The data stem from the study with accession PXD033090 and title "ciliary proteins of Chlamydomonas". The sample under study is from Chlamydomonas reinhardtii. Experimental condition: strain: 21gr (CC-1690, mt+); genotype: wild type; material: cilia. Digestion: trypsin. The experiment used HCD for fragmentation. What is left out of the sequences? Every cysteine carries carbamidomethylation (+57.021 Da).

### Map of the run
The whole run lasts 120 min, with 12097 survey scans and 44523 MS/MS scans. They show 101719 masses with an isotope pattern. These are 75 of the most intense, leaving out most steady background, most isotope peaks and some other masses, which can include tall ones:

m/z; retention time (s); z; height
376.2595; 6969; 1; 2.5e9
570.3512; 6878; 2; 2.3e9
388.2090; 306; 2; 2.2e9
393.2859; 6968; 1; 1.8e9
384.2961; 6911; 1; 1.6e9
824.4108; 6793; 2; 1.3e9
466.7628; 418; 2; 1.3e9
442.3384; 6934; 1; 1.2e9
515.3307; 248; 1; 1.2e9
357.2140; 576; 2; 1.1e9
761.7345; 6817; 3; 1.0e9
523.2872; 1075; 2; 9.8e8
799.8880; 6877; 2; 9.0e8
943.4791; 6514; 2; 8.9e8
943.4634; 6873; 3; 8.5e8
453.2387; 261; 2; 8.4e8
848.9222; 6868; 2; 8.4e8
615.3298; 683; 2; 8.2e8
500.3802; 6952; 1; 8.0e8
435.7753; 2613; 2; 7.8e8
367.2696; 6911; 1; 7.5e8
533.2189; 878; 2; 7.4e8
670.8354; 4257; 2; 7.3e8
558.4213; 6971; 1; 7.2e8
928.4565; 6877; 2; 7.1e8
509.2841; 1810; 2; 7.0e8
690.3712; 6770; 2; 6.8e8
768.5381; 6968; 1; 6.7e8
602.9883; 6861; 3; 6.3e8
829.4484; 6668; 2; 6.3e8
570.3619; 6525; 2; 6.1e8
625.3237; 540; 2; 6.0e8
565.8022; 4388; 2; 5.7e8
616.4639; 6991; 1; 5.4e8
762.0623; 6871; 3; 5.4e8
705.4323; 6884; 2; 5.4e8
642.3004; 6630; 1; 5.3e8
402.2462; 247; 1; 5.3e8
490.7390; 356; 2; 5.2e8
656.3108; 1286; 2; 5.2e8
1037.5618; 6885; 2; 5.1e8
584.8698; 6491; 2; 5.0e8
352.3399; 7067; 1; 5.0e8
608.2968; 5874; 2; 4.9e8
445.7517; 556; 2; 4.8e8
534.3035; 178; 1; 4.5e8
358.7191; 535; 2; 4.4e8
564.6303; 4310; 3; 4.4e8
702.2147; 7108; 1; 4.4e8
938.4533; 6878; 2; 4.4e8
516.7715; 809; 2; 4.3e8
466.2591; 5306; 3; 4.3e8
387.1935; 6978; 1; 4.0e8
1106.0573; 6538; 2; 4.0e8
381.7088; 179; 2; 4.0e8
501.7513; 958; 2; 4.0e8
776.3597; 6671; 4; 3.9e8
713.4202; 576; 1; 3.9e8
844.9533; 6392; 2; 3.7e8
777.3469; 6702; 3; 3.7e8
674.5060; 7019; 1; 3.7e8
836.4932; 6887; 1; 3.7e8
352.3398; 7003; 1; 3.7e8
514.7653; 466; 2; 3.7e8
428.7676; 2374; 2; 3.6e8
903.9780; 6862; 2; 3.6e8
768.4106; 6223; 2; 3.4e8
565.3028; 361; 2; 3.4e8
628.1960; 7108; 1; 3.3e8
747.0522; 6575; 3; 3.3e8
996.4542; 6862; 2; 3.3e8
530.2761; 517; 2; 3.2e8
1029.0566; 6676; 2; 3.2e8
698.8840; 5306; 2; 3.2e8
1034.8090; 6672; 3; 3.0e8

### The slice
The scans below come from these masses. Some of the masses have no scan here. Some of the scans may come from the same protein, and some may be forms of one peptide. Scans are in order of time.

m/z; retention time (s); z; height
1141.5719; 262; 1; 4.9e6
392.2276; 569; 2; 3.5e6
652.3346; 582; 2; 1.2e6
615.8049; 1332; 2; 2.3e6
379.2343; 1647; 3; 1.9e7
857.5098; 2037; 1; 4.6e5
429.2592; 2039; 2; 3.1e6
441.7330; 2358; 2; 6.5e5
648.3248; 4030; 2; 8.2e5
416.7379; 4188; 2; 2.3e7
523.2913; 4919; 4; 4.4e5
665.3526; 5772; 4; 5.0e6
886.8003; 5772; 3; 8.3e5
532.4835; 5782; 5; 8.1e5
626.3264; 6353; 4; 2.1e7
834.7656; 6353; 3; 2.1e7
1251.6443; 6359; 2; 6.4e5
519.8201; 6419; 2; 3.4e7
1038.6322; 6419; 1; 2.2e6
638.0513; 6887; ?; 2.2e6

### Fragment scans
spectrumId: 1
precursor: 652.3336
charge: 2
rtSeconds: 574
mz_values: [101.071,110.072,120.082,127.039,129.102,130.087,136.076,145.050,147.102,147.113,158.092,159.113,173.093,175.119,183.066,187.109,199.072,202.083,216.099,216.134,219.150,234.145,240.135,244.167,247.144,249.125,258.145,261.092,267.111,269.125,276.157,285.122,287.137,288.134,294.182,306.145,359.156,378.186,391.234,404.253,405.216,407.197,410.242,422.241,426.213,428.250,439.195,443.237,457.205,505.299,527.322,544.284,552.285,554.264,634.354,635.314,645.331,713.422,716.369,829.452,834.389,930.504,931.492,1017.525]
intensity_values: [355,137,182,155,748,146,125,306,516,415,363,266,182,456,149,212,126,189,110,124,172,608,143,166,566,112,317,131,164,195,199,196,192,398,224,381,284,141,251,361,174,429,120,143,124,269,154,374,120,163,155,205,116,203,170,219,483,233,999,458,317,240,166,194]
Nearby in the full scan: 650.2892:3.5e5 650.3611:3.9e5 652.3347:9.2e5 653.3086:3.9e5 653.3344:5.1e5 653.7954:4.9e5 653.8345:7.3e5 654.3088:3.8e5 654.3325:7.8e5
Suggested sequence: ATNSTIATTPGGGR, near certain, 99%
From: Uncharacterized protein (CHLRE_16g678808v5, A0A2K3CU23)
Fragment assignments: 158.092 -> y1-NH3; 173.093 -> b2; 175.119 -> y1; 269.125 -> b3-H2O; 287.137 -> b3; 426.213 -> y5-NH3; 443.237 -> y5; 457.205 -> b5-H2O; 544.284 -> y6; 645.331 -> y7; 716.369 -> y8; 829.452 -> y9; 930.504 -> y10; 1017.525 -> y11

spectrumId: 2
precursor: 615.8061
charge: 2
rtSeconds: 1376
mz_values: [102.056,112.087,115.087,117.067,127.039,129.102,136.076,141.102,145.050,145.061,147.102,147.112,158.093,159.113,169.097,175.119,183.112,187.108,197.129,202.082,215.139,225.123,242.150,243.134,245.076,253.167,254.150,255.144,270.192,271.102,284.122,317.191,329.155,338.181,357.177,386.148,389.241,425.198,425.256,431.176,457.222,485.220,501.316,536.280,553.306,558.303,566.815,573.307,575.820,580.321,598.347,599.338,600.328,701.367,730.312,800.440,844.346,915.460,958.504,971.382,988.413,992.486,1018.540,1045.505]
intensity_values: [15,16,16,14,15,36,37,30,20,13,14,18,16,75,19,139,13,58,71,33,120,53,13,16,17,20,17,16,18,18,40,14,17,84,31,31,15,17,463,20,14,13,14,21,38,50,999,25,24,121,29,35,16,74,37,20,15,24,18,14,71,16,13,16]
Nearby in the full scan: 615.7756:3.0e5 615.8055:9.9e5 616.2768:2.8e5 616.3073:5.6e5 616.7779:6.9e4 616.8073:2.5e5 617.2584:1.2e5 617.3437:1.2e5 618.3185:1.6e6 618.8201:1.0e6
Suggested sequence: SVEDVGAGAVGGGR, very likely, 90%
From: Uncharacterized protein (CHLRE_16g678808v5, A0A2K3CU23)
Fragment assignments: 102.056 -> immonium E; 112.087 -> immonium R-NH3; 158.093 -> y1-NH3; 159.113 -> a2; 169.097 -> b2-H2O; 175.119 -> y1; 187.108 -> b2; 329.155 -> y4-NH3; 431.176 -> b4; 573.307 -> y7; 701.367 -> y9; 800.440 -> y10; 915.460 -> y11

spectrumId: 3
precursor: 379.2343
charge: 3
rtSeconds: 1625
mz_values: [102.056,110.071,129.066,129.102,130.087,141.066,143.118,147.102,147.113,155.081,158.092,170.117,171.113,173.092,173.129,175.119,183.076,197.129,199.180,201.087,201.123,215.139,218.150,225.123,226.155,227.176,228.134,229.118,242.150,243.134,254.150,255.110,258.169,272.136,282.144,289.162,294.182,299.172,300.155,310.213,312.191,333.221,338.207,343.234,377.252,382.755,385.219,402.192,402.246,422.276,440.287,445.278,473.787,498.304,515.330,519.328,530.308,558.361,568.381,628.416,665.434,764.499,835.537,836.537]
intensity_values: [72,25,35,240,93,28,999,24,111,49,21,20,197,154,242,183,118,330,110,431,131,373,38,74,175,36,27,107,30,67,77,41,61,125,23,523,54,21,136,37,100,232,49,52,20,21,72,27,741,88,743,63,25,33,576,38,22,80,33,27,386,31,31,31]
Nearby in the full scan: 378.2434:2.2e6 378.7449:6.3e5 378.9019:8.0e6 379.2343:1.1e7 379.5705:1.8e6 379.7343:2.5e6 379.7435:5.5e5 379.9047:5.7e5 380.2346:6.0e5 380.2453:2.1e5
Suggested sequence: AVEAVPKPPVK selected as M+1, very likely, 90%
From: Flagellar radial spoke protein 3 (RSP3, P12759)
Fragment assignments: 102.056 -> immonium E; 129.102 -> y1-H2O; 130.087 -> y1-NH3; 143.118 -> a2; 147.113 -> y1; 171.113 -> b2; 282.144 -> b3-H2O; 294.182 -> internal PPV; 300.155 -> b3; 333.221 -> y6 2+; 343.234 -> y3; 382.755 -> y7 2+; 422.276 -> y4-H2O; 440.287 -> y4; 473.787 -> y9-H2O 2+; 519.328 -> internal PKPPV; 568.381 -> y5; 665.434 -> y6; 764.499 -> y7; 835.537 -> y8; 836.537 -> y8 M+1

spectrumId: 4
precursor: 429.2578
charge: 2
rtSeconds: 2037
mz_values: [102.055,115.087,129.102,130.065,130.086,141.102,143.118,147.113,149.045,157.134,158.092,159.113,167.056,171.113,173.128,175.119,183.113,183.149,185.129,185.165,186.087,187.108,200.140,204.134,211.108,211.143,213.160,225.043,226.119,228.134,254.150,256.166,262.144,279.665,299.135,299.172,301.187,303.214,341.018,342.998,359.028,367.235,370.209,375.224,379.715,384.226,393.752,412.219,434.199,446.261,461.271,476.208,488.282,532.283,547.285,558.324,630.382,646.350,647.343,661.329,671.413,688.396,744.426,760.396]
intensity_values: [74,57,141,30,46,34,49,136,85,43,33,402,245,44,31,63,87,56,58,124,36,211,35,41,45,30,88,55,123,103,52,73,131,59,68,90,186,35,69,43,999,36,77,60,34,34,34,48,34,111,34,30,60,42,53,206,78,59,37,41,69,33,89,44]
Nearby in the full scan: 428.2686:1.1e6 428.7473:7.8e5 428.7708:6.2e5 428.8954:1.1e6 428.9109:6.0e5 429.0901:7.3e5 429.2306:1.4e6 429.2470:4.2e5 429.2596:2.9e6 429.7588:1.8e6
Suggested sequence: INALAIDK, near certain, 99%
From: Uncharacterized protein (CHLRE_16g678808v5, A0A2K3CU23)
Fragment assignments: 129.102 -> y1-H2O; 130.086 -> y1-NH3; 147.113 -> y1; 200.140 -> a2; 211.108 -> b2-NH3; 228.134 -> b2; 299.172 -> b3; 375.224 -> y3; 446.261 -> y4; 630.382 -> y6; 744.426 -> y7

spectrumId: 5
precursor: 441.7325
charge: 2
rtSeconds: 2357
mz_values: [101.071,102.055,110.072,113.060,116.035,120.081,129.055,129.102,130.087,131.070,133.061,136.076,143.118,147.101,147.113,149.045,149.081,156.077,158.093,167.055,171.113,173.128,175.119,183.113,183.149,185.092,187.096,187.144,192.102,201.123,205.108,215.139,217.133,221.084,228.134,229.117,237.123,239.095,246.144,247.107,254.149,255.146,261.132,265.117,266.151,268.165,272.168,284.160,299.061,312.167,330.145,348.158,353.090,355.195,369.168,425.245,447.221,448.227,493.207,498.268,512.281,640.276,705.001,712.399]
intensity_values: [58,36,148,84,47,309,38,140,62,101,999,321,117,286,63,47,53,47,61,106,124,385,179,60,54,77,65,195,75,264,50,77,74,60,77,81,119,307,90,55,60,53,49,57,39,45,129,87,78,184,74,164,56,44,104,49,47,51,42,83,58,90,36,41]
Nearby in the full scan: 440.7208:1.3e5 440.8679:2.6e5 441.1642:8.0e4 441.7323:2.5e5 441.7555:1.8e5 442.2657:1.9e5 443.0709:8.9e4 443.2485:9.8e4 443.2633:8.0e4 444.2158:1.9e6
Suggested sequence: none found

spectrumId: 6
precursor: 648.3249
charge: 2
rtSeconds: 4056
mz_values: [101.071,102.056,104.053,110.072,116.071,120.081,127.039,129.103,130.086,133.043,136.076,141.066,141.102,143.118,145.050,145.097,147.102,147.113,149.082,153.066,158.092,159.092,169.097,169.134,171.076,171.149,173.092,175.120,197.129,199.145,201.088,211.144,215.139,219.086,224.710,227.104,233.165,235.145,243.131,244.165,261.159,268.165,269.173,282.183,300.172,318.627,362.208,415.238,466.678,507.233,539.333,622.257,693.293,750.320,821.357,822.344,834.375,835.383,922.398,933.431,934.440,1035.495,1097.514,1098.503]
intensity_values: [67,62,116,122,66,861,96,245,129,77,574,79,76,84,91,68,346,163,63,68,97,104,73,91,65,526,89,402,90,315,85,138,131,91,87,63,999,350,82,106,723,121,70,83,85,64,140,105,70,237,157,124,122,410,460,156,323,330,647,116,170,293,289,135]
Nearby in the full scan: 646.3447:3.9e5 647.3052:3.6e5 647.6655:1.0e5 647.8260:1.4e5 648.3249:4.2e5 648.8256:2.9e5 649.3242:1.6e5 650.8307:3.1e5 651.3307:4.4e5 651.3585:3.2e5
Suggested sequence: FLLTAGADCTAR, near certain, 99%
From: Uncharacterized protein (CHLRE_16g678808v5, A0A2K3CU23)
Fragment assignments: 120.081 -> immonium F; 133.043 -> immonium C(cam); 145.097 -> internal TA-CO; 158.092 -> y1-NH3; 173.092 -> internal TA; 175.120 -> y1; 197.129 -> internal LT-H2O; 215.139 -> internal LT; 233.165 -> a2; 261.159 -> b2; 507.233 -> y4; 622.257 -> y5; 693.293 -> y6; 750.320 -> y7; 821.357 -> y8; 922.398 -> y9; 1035.495 -> y10

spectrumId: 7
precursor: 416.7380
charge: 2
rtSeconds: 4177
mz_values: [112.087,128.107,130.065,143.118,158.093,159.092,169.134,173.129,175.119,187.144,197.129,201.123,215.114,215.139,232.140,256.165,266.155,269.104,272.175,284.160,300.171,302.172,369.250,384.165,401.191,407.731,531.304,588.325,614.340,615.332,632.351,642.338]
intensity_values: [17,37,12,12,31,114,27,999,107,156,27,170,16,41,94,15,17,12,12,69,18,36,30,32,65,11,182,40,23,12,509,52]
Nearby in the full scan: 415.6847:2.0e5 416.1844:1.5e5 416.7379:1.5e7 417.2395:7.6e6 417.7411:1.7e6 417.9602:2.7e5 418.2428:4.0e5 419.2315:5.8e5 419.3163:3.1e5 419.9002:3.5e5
Suggested sequence: SLTLWGR, likely, 65%; or other, long shot, 35%
From: Radial spoke head protein 9 homolog (RSP9, Q27YU5), if the peptide is right
Fragment assignments: 112.087 -> immonium R-NH3; 158.093 -> y1-NH3; 159.092 -> immonium W; 173.129 -> a2; 175.119 -> y1; 187.144 -> internal LT-CO; 197.129 -> internal LT-H2O; 201.123 -> b2; 215.114 -> y2-NH3; 215.139 -> internal LT; 232.140 -> y2; 266.155 -> y4 2+; 272.175 -> internal LW-CO; 284.160 -> b3-H2O; 300.171 -> internal LW; 302.172 -> b3; 401.191 -> y3-NH3; 407.731 -> parent-H2O 2+; 531.304 -> y4; 614.340 -> y5-H2O; 632.351 -> y5

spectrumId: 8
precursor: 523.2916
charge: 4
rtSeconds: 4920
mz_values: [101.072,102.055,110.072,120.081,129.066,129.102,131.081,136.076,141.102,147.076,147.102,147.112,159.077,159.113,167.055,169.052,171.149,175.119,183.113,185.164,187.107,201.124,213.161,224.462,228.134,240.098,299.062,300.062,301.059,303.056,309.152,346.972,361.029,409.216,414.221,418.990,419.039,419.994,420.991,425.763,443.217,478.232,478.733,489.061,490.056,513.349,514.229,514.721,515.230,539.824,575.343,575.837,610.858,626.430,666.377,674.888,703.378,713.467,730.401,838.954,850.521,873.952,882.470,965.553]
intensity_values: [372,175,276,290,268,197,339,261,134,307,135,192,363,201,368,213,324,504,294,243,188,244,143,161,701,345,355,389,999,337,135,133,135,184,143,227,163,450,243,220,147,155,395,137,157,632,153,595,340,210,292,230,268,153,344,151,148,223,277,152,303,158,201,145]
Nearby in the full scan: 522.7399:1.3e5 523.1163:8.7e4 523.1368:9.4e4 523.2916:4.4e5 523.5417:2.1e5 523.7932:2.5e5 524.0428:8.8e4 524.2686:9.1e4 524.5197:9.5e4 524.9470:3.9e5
Suggested sequence: GAVVSAEQQAALDHSIPIKR, near certain, 99%
From: Radial spoke head protein 9 homolog (RSP9, Q27YU5)
Fragment assignments: 101.072 -> a2; 102.055 -> immonium E; 110.072 -> immonium H; 129.066 -> b2; 175.119 -> y1; 228.134 -> b3; 425.763 -> y7 2+; 513.349 -> y4; 539.824 -> y9 2+; 575.343 -> y10 2+; 610.858 -> y11 2+; 626.430 -> y5; 666.377 -> y12-NH3 2+; 674.888 -> y12 2+; 713.467 -> y6; 730.401 -> y13-NH3 2+; 838.954 -> y15 2+; 850.521 -> y7; 873.952 -> y16-NH3 2+; 882.470 -> y16 2+; 965.553 -> y8

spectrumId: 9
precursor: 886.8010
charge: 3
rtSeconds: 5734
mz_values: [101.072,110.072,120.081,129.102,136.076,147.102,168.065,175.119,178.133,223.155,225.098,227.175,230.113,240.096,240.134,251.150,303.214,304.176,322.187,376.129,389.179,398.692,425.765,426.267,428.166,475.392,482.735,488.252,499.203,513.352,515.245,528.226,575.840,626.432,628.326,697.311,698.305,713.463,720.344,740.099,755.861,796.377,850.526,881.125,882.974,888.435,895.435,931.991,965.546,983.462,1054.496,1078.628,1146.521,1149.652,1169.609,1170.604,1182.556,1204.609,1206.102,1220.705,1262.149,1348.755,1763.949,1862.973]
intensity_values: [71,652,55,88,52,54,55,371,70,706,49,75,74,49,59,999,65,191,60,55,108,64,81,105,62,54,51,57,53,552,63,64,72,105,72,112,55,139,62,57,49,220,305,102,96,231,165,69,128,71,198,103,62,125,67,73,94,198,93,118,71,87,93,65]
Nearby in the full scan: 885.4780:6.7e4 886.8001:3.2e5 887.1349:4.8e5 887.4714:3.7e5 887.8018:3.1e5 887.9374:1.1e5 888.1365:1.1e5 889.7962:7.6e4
Relative to scan 8, the neutral mass is about 568.24 Da heavier. The peaks in common include that scan's y1, y4, y5, y6, y7, y7 2+ and y8. Moved by the same mass: that scan's b2 to 697.311 (b7 here), b3 to 796.377 (b8 here).
Suggested sequence: HLASCGAVVSAEQQAALDHSIPIKR, near certain, 99%
From: Radial spoke head protein 9 homolog (RSP9, Q27YU5)
Fragment assignments: 101.072 -> immonium Q; 110.072 -> immonium H; 175.119 -> y1; 223.155 -> a2; 225.098 -> internal HS; 251.150 -> b2; 303.214 -> y2; 304.176 -> b3-H2O; 322.187 -> b3; 376.129 -> internal ASCG; 398.692 -> b8 2+; 425.765 -> y7 2+; 482.735 -> b10-H2O 2+; 513.352 -> y4; 626.432 -> y5; 697.311 -> b7; 713.463 -> y6; 796.377 -> b8; 850.526 -> y7; 881.125 -> parent-NH3 3+; 895.435 -> b9; 931.991 -> y17 2+; 965.546 -> y8; 1078.628 -> y9; 1149.652 -> y10; 1182.556 -> b12; 1204.609 -> y23 2+; 1220.705 -> y11; 1348.755 -> y12; 1763.949 -> y16; 1862.973 -> y17

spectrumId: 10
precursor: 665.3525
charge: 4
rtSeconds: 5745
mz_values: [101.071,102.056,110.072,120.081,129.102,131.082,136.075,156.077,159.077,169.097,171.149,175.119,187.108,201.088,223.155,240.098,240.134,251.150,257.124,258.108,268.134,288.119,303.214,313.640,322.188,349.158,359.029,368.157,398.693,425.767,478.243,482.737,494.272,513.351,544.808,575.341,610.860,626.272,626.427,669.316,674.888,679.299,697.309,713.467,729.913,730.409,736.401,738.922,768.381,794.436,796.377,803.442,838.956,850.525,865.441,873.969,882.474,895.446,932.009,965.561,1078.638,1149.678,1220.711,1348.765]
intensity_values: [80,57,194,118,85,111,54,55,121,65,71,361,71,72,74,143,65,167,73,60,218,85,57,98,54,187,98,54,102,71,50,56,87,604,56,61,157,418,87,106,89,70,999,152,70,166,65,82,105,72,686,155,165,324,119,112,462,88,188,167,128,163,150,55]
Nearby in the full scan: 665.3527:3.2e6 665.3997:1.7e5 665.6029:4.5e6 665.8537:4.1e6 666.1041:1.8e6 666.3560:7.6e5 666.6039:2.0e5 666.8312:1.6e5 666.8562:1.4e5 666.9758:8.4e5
The same neutral mass as scan 9, in a different charge state and at about the same time. Shared peaks include scan 9's y6, y7, y7 2+, y8, y9, y11, y12 and y17 2+.
Suggested sequence: HLASCGAVVSAEQQAALDHSIPIKR, near certain, 99%
From: Radial spoke head protein 9 homolog (RSP9, Q27YU5)
Fragment assignments: 101.071 -> immonium Q; 102.056 -> immonium E; 110.072 -> immonium H; 131.082 -> internal AS-CO; 159.077 -> internal AS; 169.097 -> internal VS-H2O; 175.119 -> y1; 187.108 -> internal VS; 201.088 -> internal AE; 223.155 -> a2; 240.098 -> internal EQ-H2O; 251.150 -> b2; 257.124 -> internal QQ; 258.108 -> internal EQ; 288.119 -> internal SAE; 303.214 -> y2; 313.640 -> b6 2+; 322.188 -> b3; 349.158 -> b7 2+; 398.693 -> b8 2+; 425.767 -> y7 2+; 482.737 -> b10-H2O 2+; 513.351 -> y4; 575.341 -> y10 2+; 610.860 -> y11 2+; 626.272 -> b6; 669.316 -> a7; 674.888 -> y12 2+; 679.299 -> b7-H2O; 697.309 -> b7; 713.467 -> y6; 729.913 -> y13-H2O 2+; 730.409 -> y13-NH3 2+; 738.922 -> y13 2+; 768.381 -> a8; 794.436 -> y14-H2O 2+; 796.377 -> b8; 803.442 -> y14 2+; 838.956 -> y15 2+; 850.525 -> y7; 882.474 -> y16 2+; 895.446 -> b9; 932.009 -> y17 2+; 965.561 -> y8; 1078.638 -> y9; 1149.678 -> y10; 1220.711 -> y11; 1348.765 -> y12

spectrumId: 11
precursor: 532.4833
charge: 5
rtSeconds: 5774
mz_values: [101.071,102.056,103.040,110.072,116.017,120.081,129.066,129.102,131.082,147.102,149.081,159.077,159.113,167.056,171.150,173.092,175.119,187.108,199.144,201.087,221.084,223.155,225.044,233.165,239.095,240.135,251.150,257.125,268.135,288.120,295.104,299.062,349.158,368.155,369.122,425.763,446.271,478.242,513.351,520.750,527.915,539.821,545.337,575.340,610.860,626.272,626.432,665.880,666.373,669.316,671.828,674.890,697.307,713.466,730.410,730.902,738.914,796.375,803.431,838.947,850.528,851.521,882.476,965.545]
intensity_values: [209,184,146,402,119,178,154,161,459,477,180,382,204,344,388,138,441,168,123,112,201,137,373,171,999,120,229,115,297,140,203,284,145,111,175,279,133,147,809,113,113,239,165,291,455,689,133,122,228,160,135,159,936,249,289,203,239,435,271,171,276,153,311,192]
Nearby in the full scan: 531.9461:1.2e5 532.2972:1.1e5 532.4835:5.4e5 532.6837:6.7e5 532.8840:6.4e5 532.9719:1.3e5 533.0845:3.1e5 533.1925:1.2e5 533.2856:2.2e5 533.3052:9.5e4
The same neutral mass as scan 10, at another charge and at about the same time. Recurring here: scan 10's y8, y10 2+, y11 2+, y12 2+, y13 2+, y14 2+, y15 2+ and y16 2+.
Suggested sequence: HLASCGAVVSAEQQAALDHSIPIKR, near certain, 99%
From: Radial spoke head protein 9 homolog (RSP9, Q27YU5)
Fragment assignments: 101.071 -> immonium Q; 102.056 -> immonium E; 110.072 -> immonium H; 129.066 -> internal GA; 131.082 -> internal AS-CO; 159.077 -> internal AS; 159.113 -> internal VS-CO; 171.150 -> internal VV-CO; 173.092 -> internal AE-CO; 175.119 -> y1; 187.108 -> internal VS; 199.144 -> internal VV; 201.087 -> internal AE; 223.155 -> a2; 251.150 -> b2; 257.125 -> internal QQ; 288.120 -> internal SAE; 349.158 -> b7 2+; 425.763 -> y7 2+; 513.351 -> y4; 539.821 -> y9 2+; 575.340 -> y10 2+; 610.860 -> y11 2+; 626.272 -> b6; 626.432 -> y5; 665.880 -> y12-H2O 2+; 666.373 -> y12-NH3 2+; 669.316 -> a7; 674.890 -> y12 2+; 697.307 -> b7; 713.466 -> y6; 730.410 -> y13-NH3 2+; 738.914 -> y13 2+; 796.375 -> b8; 803.431 -> y14 2+; 838.947 -> y15 2+; 850.528 -> y7; 882.476 -> y16 2+; 965.545 -> y8

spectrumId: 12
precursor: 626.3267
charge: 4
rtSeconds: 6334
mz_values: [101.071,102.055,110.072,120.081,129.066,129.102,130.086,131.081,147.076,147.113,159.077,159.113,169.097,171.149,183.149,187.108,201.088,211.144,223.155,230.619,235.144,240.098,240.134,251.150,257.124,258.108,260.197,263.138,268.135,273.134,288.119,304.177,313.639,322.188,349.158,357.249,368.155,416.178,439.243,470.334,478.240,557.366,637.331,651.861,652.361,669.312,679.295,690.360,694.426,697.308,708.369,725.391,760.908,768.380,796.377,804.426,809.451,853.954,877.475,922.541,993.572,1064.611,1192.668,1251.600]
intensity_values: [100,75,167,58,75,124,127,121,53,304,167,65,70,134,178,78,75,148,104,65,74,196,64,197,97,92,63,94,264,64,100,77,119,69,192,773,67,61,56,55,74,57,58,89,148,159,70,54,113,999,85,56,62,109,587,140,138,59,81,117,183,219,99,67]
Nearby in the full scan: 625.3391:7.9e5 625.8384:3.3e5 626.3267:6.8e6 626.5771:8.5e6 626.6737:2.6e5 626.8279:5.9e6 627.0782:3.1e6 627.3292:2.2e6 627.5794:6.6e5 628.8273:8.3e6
Compared with scan 11, this peptide measures about 156.10 Da lighter. The peaks in common include that scan's b2, b7, b7 2+ and b8. Shifted by that mass: scan 11's y4 to 357.249 (y3 here), y5 to 470.334 (y4 here), y6 to 557.366 (y5 here), y7 to 694.426 (y6 here), y8 to 809.451 (y7 here).
Suggested sequence: HLASCGAVVSAEQQAALDHSIPIK, near certain, 99%
From: Radial spoke head protein 9 homolog (RSP9, Q27YU5)
Fragment assignments: 101.071 -> immonium Q; 102.055 -> immonium E; 110.072 -> immonium H; 129.066 -> internal GA; 129.102 -> y1-H2O; 130.086 -> y1-NH3; 131.081 -> internal AS-CO; 147.113 -> y1; 159.077 -> internal AS; 159.113 -> internal VS-CO; 169.097 -> internal VS-H2O; 183.149 -> internal IP-CO; 187.108 -> internal VS; 201.088 -> internal AE; 211.144 -> internal IP; 223.155 -> a2; 240.098 -> internal EQ-H2O; 251.150 -> b2; 257.124 -> internal QQ; 258.108 -> internal EQ; 260.197 -> y2; 288.119 -> internal SAE; 304.177 -> b3-H2O; 313.639 -> b6 2+; 322.188 -> b3; 349.158 -> b7 2+; 357.249 -> y3; 416.178 -> internal SAEQ; 470.334 -> y4; 557.366 -> y5; 651.861 -> y12-H2O 2+; 669.312 -> a7; 679.295 -> b7-H2O; 694.426 -> y6; 697.308 -> b7; 725.391 -> y13 2+; 760.908 -> y14 2+; 768.380 -> a8; 796.377 -> b8; 804.426 -> y15 2+; 809.451 -> y7; 853.954 -> y16 2+; 922.541 -> y8; 993.572 -> y9; 1064.611 -> y10; 1192.668 -> y11

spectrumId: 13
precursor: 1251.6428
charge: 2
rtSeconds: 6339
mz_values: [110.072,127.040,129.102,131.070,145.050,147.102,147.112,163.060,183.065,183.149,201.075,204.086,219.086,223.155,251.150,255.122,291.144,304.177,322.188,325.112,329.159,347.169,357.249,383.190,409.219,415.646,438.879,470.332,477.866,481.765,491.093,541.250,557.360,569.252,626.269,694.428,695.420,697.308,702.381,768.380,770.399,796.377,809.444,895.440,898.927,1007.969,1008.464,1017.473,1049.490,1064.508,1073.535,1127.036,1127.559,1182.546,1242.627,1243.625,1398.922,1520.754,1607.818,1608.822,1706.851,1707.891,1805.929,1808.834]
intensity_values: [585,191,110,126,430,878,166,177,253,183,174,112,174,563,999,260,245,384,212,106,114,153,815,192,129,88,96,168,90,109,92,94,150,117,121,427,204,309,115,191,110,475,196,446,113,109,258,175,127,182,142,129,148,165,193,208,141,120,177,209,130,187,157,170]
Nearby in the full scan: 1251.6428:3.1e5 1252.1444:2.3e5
The same neutral mass as scan 12, at another charge and at about the same time. Shared peaks include scan 12's b7, b8, y1, y3, y4, y5, y6 and y7.
Suggested sequence: HLASCGAVVSAEQQAALDHSIPIK, near certain, 99%
From: Radial spoke head protein 9 homolog (RSP9, Q27YU5)
Fragment assignments: 110.072 -> immonium H; 129.102 -> y1-H2O; 147.112 -> y1; 223.155 -> a2; 251.150 -> b2; 304.177 -> b3-H2O; 322.188 -> b3; 357.249 -> y3; 409.219 -> b4; 470.332 -> y4; 541.250 -> a5; 557.360 -> y5; 569.252 -> b5; 626.269 -> b6; 694.428 -> y6; 697.308 -> b7; 768.380 -> a8; 796.377 -> b8; 809.444 -> y7; 895.440 -> b9; 1007.969 -> b20-H2O 2+; 1008.464 -> b20-NH3 2+; 1064.508 -> b21-H2O 2+; 1073.535 -> b21 2+; 1182.546 -> b12; 1242.627 -> parent-H2O 2+; 1607.818 -> y15; 1608.822 -> y15 M+1; 1808.834 -> b18

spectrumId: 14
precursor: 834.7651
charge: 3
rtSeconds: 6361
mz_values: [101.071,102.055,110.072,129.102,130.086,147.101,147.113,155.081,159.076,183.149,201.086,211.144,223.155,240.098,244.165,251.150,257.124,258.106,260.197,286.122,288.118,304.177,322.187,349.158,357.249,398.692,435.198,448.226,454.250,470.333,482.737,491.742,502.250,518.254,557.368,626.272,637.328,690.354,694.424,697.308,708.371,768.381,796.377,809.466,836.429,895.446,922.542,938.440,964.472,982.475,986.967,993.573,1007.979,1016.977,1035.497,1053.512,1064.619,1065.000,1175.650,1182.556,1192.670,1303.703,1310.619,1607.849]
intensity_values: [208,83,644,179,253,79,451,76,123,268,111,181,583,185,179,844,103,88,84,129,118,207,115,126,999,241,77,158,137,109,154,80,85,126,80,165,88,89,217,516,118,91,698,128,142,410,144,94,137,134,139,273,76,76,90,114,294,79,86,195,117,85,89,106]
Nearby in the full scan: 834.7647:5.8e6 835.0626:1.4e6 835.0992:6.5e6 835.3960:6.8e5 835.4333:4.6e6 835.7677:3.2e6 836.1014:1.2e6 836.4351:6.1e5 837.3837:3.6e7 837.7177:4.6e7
Same neutral mass as scan 13, in a different charge state and at about the same time. Shared peaks include that scan's b9, b12, y1, y3, y4, y5, y6 and y15.
Suggested sequence: HLASCGAVVSAEQQAALDHSIPIK, near certain, 99%
From: Radial spoke head protein 9 homolog (RSP9, Q27YU5)
Fragment assignments: 101.071 -> immonium Q; 102.055 -> immonium E; 110.072 -> immonium H; 129.102 -> y1-H2O; 130.086 -> y1-NH3; 147.113 -> y1; 159.076 -> internal AS; 183.149 -> internal IP-CO; 201.086 -> internal AE; 211.144 -> internal IP; 223.155 -> a2; 240.098 -> internal EQ-H2O; 251.150 -> b2; 257.124 -> internal QQ; 258.106 -> internal EQ; 260.197 -> y2; 288.118 -> internal SAE; 304.177 -> b3-H2O; 322.187 -> b3; 349.158 -> b7 2+; 357.249 -> y3; 398.692 -> b8 2+; 448.226 -> b9 2+; 470.333 -> y4; 482.737 -> b10-H2O 2+; 491.742 -> b10 2+; 518.254 -> b11-H2O 2+; 557.368 -> y5; 626.272 -> b6; 694.424 -> y6; 697.308 -> b7; 768.381 -> a8; 796.377 -> b8; 895.446 -> b9; 922.542 -> y8; 964.472 -> b10-H2O; 982.475 -> b10; 993.573 -> y9; 1007.979 -> b20-H2O 2+; 1016.977 -> b20 2+; 1035.497 -> b11-H2O; 1053.512 -> b11; 1064.619 -> y10; 1065.000 -> b21-NH3 2+; 1175.650 -> y11-NH3; 1182.556 -> b12; 1192.670 -> y11; 1303.703 -> y12-NH3; 1310.619 -> b13; 1607.849 -> y15

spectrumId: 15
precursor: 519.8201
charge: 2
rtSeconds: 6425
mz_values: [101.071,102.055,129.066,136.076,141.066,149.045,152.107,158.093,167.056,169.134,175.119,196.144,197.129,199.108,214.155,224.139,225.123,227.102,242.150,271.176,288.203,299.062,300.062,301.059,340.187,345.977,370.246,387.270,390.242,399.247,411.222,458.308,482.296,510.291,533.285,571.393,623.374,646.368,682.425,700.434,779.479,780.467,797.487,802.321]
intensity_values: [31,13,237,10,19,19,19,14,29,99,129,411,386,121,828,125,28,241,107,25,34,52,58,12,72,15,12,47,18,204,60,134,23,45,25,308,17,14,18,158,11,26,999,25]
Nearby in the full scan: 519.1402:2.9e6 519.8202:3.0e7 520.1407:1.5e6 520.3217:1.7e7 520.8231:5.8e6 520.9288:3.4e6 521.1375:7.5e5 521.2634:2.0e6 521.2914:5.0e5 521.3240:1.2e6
Suggested sequence: QIPELAVLR, near certain, 99%
From: Radial spoke head protein 9 homolog (RSP9, Q27YU5)
Fragment assignments: 101.071 -> a1; 102.055 -> immonium E; 158.093 -> y1-NH3; 175.119 -> y1; 199.108 -> internal PE-CO; 214.155 -> a2; 224.139 -> b2-H2O; 225.123 -> b2-NH3; 227.102 -> internal PE; 242.150 -> b2; 271.176 -> y2-NH3; 288.203 -> y2; 340.187 -> internal IPE; 370.246 -> y3-NH3; 387.270 -> y3; 390.242 -> y7-H2O 2+; 399.247 -> y7 2+; 411.222 -> internal PELA; 458.308 -> y4; 510.291 -> internal PELAV; 571.393 -> y5; 623.374 -> internal PELAVL; 682.425 -> y6-H2O; 700.434 -> y6; 779.479 -> y7-H2O; 780.467 -> y7-NH3; 797.487 -> y7

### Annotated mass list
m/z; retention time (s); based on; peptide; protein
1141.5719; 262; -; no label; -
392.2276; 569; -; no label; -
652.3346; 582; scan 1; ATNSTIATTPGGGR; Uncharacterized protein (A0A2K3CU23)
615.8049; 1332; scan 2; SVEDVGAGAVGGGR; Uncharacterized protein (A0A2K3CU23)
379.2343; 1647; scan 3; AVEAVPKPPVK selected as M+1; RSP3
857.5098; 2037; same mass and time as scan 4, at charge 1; INALAIDK; Uncharacterized protein (A0A2K3CU23)
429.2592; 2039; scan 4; INALAIDK; Uncharacterized protein (A0A2K3CU23)
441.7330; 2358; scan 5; no label; -
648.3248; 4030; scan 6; FLLTAGADCTAR; Uncharacterized protein (A0A2K3CU23)
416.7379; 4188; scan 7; SLTLWGR (uncertain); RSP9, if the peptide is right
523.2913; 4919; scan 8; GAVVSAEQQAALDHSIPIKR; RSP9
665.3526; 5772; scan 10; HLASCGAVVSAEQQAALDHSIPIKR; RSP9
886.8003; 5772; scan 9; HLASCGAVVSAEQQAALDHSIPIKR; RSP9
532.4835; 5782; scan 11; HLASCGAVVSAEQQAALDHSIPIKR; RSP9
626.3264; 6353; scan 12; HLASCGAVVSAEQQAALDHSIPIK; RSP9
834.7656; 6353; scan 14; HLASCGAVVSAEQQAALDHSIPIK; RSP9
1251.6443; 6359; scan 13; HLASCGAVVSAEQQAALDHSIPIK; RSP9
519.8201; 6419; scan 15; QIPELAVLR; RSP9
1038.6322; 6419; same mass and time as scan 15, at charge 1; QIPELAVLR; RSP9
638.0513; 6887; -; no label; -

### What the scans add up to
- Scans 1, 2, 4 and 6: 4 peptides of Uncharacterized protein (CHLRE_16g678808v5, A0A2K3CU23). These scans cover residues 167-180, 589-596, 979-992 and 1316-1327 of its 1380 residues.
- Scans 8, 9, 10, 11, 12, 13, 14 and 15: 4 peptides of Radial spoke head protein 9 homolog (RSP9, Q27YU5). These scans cover residues 14-38 and 146-154 of its 269 residues. Scan 7 may belong here too.